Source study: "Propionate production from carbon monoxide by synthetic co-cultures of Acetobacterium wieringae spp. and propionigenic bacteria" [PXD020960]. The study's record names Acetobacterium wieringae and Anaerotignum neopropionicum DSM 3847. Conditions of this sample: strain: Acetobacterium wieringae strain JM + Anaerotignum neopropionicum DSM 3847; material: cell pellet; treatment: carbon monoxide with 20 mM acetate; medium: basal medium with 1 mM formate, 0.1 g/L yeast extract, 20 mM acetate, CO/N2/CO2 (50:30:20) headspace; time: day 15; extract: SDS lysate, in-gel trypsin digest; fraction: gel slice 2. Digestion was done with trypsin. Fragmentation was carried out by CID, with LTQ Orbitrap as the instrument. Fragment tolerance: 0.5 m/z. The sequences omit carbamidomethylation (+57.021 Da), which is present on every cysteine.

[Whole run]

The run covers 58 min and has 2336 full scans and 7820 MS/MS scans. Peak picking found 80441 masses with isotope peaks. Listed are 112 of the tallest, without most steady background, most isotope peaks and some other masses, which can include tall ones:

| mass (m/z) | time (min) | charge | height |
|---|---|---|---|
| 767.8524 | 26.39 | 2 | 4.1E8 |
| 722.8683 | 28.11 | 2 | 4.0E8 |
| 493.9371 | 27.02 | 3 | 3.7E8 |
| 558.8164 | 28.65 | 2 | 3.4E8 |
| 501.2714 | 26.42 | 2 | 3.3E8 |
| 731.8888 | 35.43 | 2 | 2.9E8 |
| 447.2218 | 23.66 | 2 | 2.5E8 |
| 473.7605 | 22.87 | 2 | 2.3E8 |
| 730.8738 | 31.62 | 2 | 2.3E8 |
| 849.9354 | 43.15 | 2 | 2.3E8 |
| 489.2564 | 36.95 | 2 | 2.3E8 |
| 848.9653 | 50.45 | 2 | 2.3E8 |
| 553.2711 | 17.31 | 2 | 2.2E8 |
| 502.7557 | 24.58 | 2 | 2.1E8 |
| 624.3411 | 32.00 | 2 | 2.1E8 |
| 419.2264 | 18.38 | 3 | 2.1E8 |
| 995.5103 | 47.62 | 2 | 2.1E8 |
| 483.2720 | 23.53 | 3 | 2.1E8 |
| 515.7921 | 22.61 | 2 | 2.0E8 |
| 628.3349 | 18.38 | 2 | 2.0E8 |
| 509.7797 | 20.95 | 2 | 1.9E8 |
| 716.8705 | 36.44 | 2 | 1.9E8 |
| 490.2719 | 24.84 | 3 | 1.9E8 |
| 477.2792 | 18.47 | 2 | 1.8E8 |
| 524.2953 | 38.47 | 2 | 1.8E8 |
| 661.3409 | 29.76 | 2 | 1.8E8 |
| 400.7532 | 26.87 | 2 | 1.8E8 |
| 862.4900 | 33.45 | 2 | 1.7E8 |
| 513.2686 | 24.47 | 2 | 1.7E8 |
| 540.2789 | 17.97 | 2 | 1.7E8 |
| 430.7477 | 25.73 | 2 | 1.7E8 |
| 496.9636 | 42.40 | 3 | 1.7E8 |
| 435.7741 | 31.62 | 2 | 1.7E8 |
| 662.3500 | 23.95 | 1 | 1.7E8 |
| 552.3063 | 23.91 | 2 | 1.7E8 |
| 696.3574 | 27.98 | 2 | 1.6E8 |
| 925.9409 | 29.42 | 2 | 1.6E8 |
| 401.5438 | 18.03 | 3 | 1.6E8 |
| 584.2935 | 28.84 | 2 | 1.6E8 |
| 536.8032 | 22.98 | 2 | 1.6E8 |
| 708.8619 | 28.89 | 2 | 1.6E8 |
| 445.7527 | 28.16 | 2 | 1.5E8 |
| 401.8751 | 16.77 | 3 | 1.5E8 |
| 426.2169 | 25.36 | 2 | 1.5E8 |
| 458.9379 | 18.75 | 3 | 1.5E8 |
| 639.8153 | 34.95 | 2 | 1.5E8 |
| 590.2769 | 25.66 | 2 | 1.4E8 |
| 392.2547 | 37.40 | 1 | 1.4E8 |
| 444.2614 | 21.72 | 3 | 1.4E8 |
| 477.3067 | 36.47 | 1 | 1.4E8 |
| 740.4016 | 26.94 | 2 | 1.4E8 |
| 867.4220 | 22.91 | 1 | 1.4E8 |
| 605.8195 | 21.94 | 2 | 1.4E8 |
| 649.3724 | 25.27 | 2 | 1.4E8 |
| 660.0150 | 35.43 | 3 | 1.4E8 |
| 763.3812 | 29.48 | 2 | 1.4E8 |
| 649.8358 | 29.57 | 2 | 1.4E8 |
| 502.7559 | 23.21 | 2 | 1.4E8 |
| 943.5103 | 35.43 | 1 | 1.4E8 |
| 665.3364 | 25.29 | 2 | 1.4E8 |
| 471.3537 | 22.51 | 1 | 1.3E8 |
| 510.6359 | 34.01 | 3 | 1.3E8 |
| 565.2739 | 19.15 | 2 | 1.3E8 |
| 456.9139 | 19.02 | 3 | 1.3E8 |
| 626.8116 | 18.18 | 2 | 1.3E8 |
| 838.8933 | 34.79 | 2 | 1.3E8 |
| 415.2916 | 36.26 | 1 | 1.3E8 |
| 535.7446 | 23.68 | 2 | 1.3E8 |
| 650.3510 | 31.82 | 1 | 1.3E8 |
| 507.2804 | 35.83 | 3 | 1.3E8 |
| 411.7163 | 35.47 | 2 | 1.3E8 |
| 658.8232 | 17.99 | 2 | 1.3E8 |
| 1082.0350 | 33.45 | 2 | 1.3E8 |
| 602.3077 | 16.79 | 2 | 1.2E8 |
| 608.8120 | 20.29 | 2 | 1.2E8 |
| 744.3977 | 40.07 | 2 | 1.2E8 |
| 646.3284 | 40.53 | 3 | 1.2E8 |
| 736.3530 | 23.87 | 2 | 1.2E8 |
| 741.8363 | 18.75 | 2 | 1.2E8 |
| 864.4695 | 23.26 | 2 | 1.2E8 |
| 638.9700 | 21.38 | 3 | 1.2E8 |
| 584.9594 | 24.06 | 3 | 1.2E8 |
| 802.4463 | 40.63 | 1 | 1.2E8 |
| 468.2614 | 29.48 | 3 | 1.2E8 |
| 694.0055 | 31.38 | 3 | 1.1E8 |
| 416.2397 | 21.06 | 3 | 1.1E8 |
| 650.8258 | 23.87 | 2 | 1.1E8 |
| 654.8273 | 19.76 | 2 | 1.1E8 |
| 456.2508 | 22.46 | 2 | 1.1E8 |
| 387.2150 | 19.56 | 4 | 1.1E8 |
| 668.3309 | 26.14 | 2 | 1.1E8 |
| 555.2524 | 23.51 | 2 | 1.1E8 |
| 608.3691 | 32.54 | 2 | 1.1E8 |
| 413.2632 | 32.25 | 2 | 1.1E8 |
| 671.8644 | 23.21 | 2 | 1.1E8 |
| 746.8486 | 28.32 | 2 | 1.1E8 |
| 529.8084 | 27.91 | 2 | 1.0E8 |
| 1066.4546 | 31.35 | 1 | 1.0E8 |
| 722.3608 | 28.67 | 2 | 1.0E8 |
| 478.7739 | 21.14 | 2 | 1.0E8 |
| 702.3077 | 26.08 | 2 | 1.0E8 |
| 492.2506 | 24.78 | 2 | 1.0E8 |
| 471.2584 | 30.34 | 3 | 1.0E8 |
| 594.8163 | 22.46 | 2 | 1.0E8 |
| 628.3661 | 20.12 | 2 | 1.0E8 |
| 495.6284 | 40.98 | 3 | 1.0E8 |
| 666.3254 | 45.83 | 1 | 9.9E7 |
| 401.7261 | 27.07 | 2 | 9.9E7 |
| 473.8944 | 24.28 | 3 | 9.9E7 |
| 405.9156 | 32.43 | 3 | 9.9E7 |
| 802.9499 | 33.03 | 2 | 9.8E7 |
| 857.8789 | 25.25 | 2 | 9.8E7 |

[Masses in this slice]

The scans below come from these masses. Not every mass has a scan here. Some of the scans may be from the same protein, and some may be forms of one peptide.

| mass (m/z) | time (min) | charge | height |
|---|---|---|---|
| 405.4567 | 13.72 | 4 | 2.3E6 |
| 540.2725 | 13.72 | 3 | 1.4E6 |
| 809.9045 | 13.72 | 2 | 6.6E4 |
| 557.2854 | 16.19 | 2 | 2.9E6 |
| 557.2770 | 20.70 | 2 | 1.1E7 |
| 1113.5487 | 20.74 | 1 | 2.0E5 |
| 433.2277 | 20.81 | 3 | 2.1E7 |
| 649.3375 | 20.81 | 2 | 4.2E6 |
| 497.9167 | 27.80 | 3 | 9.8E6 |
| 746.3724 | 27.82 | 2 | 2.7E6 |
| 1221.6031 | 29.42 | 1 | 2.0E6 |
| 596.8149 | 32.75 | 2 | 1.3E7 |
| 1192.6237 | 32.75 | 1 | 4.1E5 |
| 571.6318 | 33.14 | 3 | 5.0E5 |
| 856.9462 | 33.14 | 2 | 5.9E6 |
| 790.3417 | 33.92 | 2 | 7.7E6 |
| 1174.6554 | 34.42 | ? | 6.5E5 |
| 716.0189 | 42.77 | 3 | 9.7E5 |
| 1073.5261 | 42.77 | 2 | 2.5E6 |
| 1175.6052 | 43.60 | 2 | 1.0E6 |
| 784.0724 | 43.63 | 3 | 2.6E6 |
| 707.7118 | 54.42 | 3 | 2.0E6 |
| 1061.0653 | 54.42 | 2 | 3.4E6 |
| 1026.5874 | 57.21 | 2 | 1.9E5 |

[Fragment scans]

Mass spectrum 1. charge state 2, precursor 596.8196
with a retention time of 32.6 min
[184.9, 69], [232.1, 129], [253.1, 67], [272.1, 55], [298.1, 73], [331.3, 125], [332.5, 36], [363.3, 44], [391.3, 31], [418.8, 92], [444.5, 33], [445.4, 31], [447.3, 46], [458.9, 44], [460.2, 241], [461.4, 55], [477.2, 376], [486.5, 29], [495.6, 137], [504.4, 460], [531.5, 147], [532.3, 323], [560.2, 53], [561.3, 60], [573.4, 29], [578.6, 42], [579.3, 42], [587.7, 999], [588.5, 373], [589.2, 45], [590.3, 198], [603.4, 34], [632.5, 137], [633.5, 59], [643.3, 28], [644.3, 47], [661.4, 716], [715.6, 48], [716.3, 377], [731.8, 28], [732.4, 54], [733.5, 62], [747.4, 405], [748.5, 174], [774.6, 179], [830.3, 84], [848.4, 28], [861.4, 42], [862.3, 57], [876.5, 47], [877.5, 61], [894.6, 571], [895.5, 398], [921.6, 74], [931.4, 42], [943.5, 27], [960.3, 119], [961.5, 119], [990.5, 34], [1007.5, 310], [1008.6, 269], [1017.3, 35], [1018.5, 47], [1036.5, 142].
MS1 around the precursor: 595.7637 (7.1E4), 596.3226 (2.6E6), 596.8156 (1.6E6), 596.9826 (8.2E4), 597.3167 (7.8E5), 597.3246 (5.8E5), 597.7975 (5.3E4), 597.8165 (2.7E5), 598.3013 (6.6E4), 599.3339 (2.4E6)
Identified fragments:
y3	363.3
y4	477.2
y5	590.3
y6	661.4
y6^2	331.3
y7	774.6
y8	921.6
y9	1036.5
b3	272.1
b5	532.3
b6	603.4
b7	716.3
b8	830.3
b9	931.4
y4-17	460.2
y6-18	643.3
y6-17	644.3
a4	391.3
parent-18^2	587.7
Peptide candidates:
* GVDFIAINTDK (0.90)
* AIIFDTAEVGR via the M+1 peak (0.05)

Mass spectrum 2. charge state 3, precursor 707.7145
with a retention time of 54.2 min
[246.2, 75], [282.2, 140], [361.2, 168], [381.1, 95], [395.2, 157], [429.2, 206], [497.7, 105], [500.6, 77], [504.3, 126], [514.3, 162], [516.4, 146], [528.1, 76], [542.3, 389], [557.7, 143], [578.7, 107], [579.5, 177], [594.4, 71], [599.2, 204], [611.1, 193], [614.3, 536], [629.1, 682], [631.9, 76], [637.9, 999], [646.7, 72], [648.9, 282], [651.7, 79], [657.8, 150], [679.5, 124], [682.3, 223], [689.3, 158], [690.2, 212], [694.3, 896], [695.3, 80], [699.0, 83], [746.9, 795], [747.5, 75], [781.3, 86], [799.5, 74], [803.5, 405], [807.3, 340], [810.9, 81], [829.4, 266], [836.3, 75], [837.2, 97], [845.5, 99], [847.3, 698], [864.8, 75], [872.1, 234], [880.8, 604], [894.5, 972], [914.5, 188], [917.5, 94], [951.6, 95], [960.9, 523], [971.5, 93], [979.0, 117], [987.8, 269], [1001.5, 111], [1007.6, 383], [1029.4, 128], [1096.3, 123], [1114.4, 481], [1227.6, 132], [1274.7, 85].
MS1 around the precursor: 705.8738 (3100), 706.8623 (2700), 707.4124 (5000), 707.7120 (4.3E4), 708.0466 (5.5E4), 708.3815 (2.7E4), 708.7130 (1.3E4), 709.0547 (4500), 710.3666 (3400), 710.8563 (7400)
Identified fragments:
y2	246.2
y3	361.2
y5	579.5
y6	694.3
y7	807.3
y8	894.5
y9	1007.6
y9^2	504.3
y12	1274.7
y12^2	637.9
y14^2	746.9
y15^2	803.5
y17^2	917.5
y18^2	960.9
b5	516.4
b8	847.3
b10	1001.5
b11	1114.4
b11^2	557.7
b12	1227.6
b12^2	614.3
b13^2	657.8
b16^2	845.5
b17^2	880.8
b7-18	682.3
b8-18	829.4
b13-18^2	648.9
b16-18^2	836.3
b17-18^2	872.1
b19-18^2	979.0
b6 or y12-18^2	629.1
y6 iso1	695.3
Peptide candidates:
* SISDLIAM[+15.9949]PGLISLDFADVK (0.99)

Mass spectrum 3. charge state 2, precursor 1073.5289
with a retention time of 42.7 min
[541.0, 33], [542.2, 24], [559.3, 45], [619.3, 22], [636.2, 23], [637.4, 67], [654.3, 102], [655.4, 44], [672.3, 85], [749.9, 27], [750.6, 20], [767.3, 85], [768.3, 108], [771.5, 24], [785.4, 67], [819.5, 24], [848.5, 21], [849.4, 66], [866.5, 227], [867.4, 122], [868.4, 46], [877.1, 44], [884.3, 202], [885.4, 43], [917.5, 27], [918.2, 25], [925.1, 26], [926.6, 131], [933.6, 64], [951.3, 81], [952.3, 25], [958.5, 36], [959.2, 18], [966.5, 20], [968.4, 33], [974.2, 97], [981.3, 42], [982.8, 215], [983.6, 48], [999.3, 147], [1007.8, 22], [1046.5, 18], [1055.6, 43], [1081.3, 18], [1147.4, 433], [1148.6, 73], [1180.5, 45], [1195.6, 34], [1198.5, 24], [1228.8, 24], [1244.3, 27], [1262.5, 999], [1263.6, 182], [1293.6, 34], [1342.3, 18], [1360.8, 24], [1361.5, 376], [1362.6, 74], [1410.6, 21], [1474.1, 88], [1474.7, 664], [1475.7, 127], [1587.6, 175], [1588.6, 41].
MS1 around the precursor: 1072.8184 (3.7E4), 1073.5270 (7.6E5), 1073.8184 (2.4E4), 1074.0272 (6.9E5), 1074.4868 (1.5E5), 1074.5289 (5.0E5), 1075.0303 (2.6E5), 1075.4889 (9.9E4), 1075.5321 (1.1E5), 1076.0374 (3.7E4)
Identified fragments:
y8	951.3
y10	1147.4
y11	1262.5
y12	1361.5
y13	1474.7
y14	1587.6
y17^2	958.5
b5	559.3
b6	672.3
b7	785.4
b8	884.3
b9	999.3
b11	1195.6
b17^2	926.6
b18^2	982.8
y11-18	1244.3
b6-18	654.3
b7-18	767.3
b7-17	768.3
b8-18	866.5
b9-18	981.3
b8 iso1	885.4
y8 iso1	952.3
y11 iso1	1263.6
y12 iso1	1362.6
y13 iso1	1475.7
y14 iso1	1588.6
Peptide candidates:
* TETNLILVDPVM[+15.9949]ADHGELY (0.99)

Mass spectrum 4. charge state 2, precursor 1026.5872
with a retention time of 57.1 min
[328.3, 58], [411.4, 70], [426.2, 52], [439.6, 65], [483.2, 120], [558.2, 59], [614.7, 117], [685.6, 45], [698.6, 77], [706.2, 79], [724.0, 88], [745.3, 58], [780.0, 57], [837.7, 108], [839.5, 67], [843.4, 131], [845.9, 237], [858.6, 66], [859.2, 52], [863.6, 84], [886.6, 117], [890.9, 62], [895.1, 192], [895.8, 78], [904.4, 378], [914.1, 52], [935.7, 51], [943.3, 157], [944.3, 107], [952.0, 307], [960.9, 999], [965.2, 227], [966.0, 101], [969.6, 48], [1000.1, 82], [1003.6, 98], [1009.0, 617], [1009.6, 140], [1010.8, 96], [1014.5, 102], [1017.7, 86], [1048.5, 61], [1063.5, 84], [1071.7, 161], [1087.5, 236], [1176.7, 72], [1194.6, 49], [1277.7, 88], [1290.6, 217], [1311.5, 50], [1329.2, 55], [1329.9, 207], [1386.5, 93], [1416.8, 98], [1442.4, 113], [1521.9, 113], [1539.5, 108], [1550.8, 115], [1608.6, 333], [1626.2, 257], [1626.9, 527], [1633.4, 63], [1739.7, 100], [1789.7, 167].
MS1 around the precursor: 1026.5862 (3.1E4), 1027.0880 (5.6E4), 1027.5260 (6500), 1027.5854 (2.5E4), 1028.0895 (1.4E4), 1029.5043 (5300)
Identified fragments:
y8	745.3
y9	858.6
y11	1087.5
y16	1626.9
y17	1739.7
b4	426.2
b9	965.2
b11	1194.6
b15	1550.8
y10-17	969.6
y13-18	1311.5
y15-18	1521.9
b7-17	706.2
b10-18	1048.5
b11-18	1176.7
b12-17	1290.6
b18-18	1789.7
parent-18^2	1017.7
Peptide candidates:
* QAILSPLLETQIDGATGVLL (0.90)

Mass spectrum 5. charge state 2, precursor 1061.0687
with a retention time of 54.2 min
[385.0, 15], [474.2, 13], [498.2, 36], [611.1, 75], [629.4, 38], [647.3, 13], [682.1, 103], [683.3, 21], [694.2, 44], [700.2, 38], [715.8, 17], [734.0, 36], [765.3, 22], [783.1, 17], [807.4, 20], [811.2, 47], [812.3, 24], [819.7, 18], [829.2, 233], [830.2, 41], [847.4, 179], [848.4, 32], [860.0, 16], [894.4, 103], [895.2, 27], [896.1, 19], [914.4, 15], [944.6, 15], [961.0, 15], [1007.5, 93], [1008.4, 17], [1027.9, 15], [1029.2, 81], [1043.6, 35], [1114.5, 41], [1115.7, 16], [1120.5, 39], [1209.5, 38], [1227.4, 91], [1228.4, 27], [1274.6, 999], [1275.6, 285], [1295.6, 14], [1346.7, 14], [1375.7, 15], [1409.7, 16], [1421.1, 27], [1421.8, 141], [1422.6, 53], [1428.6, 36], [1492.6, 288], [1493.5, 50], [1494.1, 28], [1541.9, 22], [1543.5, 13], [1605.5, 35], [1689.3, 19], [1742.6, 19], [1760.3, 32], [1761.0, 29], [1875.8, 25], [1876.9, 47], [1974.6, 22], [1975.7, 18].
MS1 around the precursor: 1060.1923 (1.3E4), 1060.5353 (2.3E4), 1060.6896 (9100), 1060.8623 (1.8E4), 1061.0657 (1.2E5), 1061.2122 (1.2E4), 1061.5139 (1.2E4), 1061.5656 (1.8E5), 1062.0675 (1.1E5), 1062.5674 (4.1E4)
Same neutral mass as scan 2, at another charge and at about the same time. Shared peaks include scan 2's b8, b11, b12, y6, y7, y8, y9 and y12.
Identified fragments:
y6	694.2
y7	807.4
y8	894.4
y9	1007.5
y10	1120.5
y12	1274.6
y13	1421.8
y14	1492.6
b7	700.2
b8	847.4
b11	1114.5
b12	1227.4
b17	1761.0
b18	1875.8
b5-18	498.2
b6-18	611.1
b7-18	682.1
b8-18	829.2
b12-18	1209.5
b14-18	1409.7
b7-18 iso1	683.3
b8-18 iso1	830.2
b8 iso1	848.4
y9 iso1	1008.4
b12 iso1	1228.4
y12 iso1	1275.6
y13 iso1	1422.6
y14 iso1	1493.5
Peptide candidates:
* SISDLIAM[+15.9949]PGLISLDFADVK (0.99)

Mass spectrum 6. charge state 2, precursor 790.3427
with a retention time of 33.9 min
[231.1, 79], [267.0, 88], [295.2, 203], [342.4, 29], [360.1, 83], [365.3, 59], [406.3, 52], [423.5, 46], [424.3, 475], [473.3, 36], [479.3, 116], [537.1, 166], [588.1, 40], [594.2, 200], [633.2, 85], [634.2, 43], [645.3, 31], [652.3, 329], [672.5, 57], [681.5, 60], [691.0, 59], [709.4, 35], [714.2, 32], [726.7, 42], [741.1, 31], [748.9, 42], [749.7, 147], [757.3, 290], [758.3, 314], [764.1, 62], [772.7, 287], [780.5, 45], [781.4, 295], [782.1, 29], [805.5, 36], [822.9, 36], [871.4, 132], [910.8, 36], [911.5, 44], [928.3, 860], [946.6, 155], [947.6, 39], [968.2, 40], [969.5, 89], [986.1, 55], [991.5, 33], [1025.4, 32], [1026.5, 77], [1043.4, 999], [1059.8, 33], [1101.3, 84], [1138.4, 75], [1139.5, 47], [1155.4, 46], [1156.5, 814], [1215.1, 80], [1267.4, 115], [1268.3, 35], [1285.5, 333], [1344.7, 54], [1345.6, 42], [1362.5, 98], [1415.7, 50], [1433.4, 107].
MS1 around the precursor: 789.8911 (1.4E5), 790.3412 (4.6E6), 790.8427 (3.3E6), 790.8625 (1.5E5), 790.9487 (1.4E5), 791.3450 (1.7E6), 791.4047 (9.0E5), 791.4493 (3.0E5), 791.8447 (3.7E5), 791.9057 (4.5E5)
Identified fragments:
y3	365.3
y4	479.3
y5	594.2
y6	757.3
y7	871.4
y8	928.3
y9	1043.4
y10	1156.5
y11	1285.5
b2	295.2
b3	424.3
b4	537.1
b5	652.3
b6	709.4
b9	1101.3
b11	1362.5
b12	1433.4
y8-17	911.5
y9-18	1025.4
y10-18	1138.4
y11-18	1267.4
b3-18	406.3
b7-18	805.5
b8-18	968.2
b8-17	969.5
b11-18	1344.7
a2	267.0
parent-18^2	781.4
y11-18 iso1	1268.3
Peptide candidates:
* M[+15.9949]FELDGNYDNFAK (0.99)

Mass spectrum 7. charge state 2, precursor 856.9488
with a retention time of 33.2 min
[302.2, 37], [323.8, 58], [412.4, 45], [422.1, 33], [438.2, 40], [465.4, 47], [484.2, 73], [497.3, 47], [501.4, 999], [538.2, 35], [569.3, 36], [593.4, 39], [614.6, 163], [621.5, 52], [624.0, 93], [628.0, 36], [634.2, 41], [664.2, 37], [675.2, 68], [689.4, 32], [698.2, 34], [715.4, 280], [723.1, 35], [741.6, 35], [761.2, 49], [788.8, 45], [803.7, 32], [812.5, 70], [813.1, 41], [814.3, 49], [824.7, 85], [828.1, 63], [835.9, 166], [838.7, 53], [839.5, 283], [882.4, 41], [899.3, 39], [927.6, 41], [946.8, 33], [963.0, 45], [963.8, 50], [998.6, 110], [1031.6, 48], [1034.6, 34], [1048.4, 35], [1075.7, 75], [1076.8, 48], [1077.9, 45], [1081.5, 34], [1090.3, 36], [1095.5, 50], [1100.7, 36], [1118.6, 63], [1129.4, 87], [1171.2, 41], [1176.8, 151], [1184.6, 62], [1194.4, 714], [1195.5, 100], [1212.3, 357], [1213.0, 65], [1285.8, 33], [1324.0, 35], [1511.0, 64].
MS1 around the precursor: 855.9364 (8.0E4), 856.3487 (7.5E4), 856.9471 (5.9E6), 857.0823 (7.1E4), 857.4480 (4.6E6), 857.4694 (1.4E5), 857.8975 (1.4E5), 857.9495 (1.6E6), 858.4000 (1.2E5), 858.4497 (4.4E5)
Identified fragments:
y4	501.4
y5	614.6
y6	715.4
y8	927.6
y10	1129.4
b8	899.3
b9	998.6
y4-17	484.2
b8-17	882.4
b10-18	1081.5
Peptide candidates:
* LQENVDSLVTIPNDR (0.90)

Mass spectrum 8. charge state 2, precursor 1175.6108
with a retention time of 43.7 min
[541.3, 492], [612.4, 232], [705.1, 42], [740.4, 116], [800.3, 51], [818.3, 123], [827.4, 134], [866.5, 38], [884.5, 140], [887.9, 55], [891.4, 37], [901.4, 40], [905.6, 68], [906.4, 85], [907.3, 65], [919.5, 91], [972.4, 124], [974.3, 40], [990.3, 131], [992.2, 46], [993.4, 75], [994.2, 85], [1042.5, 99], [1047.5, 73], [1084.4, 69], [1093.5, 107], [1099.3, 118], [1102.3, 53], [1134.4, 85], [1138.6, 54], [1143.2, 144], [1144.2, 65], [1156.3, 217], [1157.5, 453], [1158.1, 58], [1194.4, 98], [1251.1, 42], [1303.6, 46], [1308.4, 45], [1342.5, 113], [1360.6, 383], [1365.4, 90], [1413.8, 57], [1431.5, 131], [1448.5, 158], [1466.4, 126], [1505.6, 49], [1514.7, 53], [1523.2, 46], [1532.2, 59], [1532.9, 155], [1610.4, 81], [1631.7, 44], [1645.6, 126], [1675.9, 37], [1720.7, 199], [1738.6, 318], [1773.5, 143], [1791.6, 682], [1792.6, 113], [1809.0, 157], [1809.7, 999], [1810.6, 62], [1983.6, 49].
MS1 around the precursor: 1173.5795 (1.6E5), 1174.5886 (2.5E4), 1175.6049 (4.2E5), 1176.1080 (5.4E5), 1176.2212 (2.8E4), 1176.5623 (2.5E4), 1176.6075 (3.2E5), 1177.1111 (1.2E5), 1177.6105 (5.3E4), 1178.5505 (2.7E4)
Identified fragments:
y5	541.3
y6	612.4
y8	740.4
y9	827.4
y10	884.5
y12	1042.5
y13	1099.3
y14	1156.3
y15	1303.6
y16	1360.6
y17	1431.5
y18	1532.9
y19	1645.6
b6	705.1
b7	818.3
b8	919.5
b9	990.3
b10	1047.5
b11	1194.4
b13	1308.4
b14	1365.4
b15	1466.4
b17	1610.4
b19	1738.6
b20	1809.7
y10-18	866.5
y14-18	1138.6
y16-18	1342.5
y17-18	1413.8
y18-18	1514.7
y20-18^2	887.9
b7-18	800.3
b8-18	901.4
b9-18	972.4
b15-18	1448.5
b16-18	1505.6
b19-18	1720.7
b20-18	1791.6
a8	891.4
b20-18 iso1	1792.6
b20 iso1	1810.6
Peptide candidates:
* DTDLLFLTAGM[+15.9949]GGGTGSGAAPIIAK (0.99)

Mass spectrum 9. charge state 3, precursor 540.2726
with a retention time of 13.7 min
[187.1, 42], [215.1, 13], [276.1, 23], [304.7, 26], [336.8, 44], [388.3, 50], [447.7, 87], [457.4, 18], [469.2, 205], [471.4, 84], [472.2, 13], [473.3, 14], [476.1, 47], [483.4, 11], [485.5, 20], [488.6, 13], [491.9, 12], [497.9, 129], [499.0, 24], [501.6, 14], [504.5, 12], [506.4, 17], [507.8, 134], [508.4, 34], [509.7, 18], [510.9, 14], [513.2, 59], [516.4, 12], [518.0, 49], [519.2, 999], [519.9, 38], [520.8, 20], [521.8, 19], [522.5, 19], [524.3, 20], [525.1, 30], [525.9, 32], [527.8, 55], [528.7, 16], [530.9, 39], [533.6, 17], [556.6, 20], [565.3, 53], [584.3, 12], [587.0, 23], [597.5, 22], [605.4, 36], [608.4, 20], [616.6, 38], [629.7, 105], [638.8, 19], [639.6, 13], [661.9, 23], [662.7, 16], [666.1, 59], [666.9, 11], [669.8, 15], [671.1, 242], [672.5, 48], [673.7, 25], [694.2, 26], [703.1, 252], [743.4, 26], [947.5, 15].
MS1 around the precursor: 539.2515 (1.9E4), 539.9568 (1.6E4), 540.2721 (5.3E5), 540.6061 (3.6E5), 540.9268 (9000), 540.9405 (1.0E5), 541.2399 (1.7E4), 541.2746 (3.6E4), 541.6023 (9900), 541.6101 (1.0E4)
Identified fragments:
y4	388.3
y6	672.5
y6^2	336.8
y7	743.4
y10^2	507.8
y11^2	565.3
y12^2	629.7
y13^2	703.1
y13^3	469.2
b5	605.4
b11^2	616.6
Peptide candidates:
* TIM[+15.9949]KDTGLAHM[+15.9949]GVGR (0.98)

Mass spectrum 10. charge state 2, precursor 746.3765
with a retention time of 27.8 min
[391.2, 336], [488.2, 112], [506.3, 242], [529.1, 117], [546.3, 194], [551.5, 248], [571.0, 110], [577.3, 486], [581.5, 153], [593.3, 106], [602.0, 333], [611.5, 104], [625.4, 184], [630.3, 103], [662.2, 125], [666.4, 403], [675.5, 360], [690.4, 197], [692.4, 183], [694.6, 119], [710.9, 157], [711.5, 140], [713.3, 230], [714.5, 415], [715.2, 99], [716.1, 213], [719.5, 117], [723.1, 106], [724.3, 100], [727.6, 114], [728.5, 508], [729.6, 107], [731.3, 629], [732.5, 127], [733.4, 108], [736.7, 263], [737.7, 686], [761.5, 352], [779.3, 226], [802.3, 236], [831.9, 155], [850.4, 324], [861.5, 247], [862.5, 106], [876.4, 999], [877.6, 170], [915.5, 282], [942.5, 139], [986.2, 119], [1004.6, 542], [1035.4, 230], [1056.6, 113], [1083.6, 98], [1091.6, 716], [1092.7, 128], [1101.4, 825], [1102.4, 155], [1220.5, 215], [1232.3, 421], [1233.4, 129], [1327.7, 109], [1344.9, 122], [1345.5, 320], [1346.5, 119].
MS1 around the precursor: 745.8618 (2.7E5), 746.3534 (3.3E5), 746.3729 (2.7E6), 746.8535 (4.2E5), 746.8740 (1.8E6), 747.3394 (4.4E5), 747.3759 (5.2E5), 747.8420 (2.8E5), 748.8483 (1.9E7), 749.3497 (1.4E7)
Identified fragments:
y3	391.2
y4	506.3
y5	577.3
y6	690.4
y7	761.5
y8	876.4
y9	1004.6
y10	1091.6
y10^2	546.3
y12^2	675.5
y13^2	710.9
b5	488.2
b7	731.3
b8	802.3
b9	915.5
b11	1101.4
b13	1345.5
b7-18	713.3
b11-18	1083.6
b13-18	1327.7
parent-18^2	737.7
b7 iso1	732.5
y8 iso1	877.6
y10 iso1	1092.7
b11 iso1	1102.4
b13 iso1	1346.5
Peptide candidates:
* AAEESKDAIADMIK (0.99)

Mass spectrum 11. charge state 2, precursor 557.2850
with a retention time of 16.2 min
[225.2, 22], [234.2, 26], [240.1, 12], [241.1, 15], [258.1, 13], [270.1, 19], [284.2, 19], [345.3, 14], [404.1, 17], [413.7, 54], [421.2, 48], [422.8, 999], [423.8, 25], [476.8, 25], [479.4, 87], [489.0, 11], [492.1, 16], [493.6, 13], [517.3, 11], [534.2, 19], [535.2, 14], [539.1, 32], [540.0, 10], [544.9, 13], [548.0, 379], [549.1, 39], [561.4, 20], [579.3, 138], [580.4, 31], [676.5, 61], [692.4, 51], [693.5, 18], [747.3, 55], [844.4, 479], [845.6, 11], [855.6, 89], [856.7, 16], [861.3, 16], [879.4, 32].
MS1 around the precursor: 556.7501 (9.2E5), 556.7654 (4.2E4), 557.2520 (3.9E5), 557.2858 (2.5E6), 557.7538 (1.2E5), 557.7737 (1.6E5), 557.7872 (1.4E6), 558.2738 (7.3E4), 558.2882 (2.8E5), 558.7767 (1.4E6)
Identified fragments:
y6	561.4
y7	676.5
y8	747.3
y9	844.4
y9^2	422.8
y10^2	479.4
b5-17	421.2
parent-18^2	548.0
Peptide candidates:
* VGIPADGTNGGR (0.90)

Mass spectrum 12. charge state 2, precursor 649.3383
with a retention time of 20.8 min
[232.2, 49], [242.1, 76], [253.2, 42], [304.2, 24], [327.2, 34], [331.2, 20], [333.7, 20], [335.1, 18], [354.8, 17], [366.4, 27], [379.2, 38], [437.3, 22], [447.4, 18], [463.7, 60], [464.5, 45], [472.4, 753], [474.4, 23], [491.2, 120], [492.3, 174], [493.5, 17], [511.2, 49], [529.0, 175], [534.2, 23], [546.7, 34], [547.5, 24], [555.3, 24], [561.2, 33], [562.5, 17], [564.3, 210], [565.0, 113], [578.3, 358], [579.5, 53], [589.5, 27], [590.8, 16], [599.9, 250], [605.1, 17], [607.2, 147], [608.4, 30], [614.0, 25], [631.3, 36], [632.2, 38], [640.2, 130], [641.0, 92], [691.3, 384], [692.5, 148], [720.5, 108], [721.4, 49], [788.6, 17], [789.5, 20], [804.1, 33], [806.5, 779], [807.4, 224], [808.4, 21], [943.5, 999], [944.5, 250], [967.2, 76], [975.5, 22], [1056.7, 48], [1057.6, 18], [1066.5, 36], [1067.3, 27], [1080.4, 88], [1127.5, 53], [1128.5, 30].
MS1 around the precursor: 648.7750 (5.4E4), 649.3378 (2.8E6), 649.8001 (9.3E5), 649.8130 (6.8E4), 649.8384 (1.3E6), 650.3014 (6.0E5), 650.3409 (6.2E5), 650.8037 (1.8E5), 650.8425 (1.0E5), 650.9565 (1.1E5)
Identified fragments:
y2	232.2
y3	331.2
y4	491.2
y5	578.3
y6	691.3
y7	806.5
y8	943.5
y8^2	472.4
y9^2	529.0
y10	1127.5
y10^2	564.3
y11^2	599.9
b3	242.1
b5	492.3
b6	607.2
b7	720.5
b10	1066.5
y5-17	561.2
b5-18	474.4
b8-18	789.5
a4	327.2
parent-18^2	640.2
b6 iso1	608.4
y6 iso1	692.5
b7 iso1	721.4
y8 iso1	944.5
b10 iso1	1067.3
y10 iso1	1128.5
Peptide candidates:
* VAAIHDISCVGR (0.99)

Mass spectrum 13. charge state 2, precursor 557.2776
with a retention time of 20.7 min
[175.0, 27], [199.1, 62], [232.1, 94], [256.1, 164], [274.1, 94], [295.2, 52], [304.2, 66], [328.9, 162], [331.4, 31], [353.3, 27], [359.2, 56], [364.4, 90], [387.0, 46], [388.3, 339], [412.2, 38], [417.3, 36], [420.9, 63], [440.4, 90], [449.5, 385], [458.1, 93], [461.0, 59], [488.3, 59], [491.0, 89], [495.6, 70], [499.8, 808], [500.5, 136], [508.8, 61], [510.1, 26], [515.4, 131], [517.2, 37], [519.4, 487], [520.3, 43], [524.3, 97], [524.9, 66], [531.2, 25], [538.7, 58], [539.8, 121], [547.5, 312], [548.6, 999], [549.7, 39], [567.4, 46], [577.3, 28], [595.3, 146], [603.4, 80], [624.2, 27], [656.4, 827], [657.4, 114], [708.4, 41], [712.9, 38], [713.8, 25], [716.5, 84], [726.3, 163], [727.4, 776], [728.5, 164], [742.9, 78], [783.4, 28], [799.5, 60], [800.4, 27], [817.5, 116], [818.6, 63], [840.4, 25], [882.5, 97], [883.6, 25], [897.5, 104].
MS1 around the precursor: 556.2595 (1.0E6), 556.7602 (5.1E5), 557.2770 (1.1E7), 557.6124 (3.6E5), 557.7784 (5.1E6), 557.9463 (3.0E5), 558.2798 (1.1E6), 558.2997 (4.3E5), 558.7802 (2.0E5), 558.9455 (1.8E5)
Identified fragments:
y2	232.1
y4	388.3
y5	519.4
y6	656.4
y6^2	328.9
y7	727.4
y7^2	364.4
y8	840.4
y8^2	420.9
y9	897.5
y9^2	449.5
y10^2	499.8
b3	274.1
b5	458.1
b6	595.3
b7	726.3
b8	783.4
b9	882.5
y10-18^2	491.0
b2-18	199.1
b3-18	256.1
b6-18	577.3
b7-18	708.4
a4	359.2
parent-18^2	548.6
y5 iso1	520.3
y6 iso1	657.4
y7 iso1	728.5
b9 iso1	883.6
Peptide candidates:
* DTGLAHMGVGR (0.99)

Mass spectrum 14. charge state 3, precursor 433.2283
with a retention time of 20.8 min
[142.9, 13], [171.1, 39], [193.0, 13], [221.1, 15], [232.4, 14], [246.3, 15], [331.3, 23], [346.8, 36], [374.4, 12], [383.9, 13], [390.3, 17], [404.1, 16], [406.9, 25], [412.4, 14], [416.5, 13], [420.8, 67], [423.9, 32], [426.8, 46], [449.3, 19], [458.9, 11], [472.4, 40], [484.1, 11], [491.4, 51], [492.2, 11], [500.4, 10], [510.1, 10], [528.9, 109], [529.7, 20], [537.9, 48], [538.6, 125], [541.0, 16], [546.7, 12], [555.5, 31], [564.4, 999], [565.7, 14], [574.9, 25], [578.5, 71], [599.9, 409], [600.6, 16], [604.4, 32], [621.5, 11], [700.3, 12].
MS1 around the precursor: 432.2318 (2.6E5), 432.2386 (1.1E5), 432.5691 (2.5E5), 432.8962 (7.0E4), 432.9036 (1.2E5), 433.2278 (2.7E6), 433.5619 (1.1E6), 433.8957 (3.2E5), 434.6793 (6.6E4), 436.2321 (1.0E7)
The same neutral mass as scan 12, in a different charge state and at about the same time. The peaks in common include that scan's y3, y4, y5, y8^2, y9^2, y10^2 and y11^2.
Identified fragments:
y3	331.3
y4	491.4
y5	578.5
y8^2	472.4
y9^2	528.9
y10^2	564.4
y11^2	599.9
b2	171.1
y10-18^2	555.5
Peptide candidates:
* VAAIHDISCVGR (0.99)

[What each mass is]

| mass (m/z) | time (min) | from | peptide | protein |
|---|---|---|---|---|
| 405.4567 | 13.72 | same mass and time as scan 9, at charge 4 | TIM[+15.9949]KDTGLAHM[+15.9949]GVGR | ftsZ |
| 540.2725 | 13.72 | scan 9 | TIM[+15.9949]KDTGLAHM[+15.9949]GVGR | ftsZ |
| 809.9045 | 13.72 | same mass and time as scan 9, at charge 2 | TIM[+15.9949]KDTGLAHM[+15.9949]GVGR | ftsZ |
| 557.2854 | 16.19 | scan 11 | VGIPADGTNGGR | Lipoprotein (A0A136WHT5) |
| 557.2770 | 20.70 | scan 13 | DTGLAHMGVGR | ftsZ |
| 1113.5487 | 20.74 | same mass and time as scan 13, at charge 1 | DTGLAHMGVGR | ftsZ |
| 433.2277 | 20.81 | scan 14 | VAAIHDISCVGR | pdxK |
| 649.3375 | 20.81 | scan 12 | VAAIHDISCVGR | pdxK |
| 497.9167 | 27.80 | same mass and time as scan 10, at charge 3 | AAEESKDAIADMIK | ftsZ |
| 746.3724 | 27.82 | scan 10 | AAEESKDAIADMIK | ftsZ |
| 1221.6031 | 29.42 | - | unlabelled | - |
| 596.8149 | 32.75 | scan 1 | GVDFIAINTDK | ftsZ |
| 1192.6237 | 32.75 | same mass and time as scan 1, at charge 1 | GVDFIAINTDK | ftsZ |
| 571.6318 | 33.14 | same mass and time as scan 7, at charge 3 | LQENVDSLVTIPNDR | ftsZ |
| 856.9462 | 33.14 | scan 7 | LQENVDSLVTIPNDR | ftsZ |
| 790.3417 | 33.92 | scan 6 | M[+15.9949]FELDGNYDNFAK | ftsZ |
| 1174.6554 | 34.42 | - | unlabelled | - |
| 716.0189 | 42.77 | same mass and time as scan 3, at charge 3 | TETNLILVDPVM[+15.9949]ADHGELY | pdxK |
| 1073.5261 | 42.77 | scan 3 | TETNLILVDPVM[+15.9949]ADHGELY | pdxK |
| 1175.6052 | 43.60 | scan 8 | DTDLLFLTAGM[+15.9949]GGGTGSGAAPIIAK | ftsZ |
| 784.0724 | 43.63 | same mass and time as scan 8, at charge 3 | DTDLLFLTAGM[+15.9949]GGGTGSGAAPIIAK | ftsZ |
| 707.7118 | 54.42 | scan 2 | SISDLIAM[+15.9949]PGLISLDFADVK | ftsZ |
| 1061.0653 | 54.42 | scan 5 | SISDLIAM[+15.9949]PGLISLDFADVK | ftsZ |
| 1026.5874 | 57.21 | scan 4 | QAILSPLLETQIDGATGVLL | ftsZ |

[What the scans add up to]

- Scans 1, 2, 4, 5, 6, 7, 8, 9, 10 and 13: 9 peptides of Cell division protein FtsZ (ftsZ, A0A1F2PHG6, Acetobacterium wieringae). These scans cover residues 1-13, 37-47, 81-119, 154-168, 196-230 and 243-262 of its 350 residues.
- Scans 3, 12 and 14: 2 peptides of pyridoxal kinase (pdxK, A0A1F2PF24, Acetobacterium wieringae). These scans cover residues 8-19 and 103-121 of its 283 residues.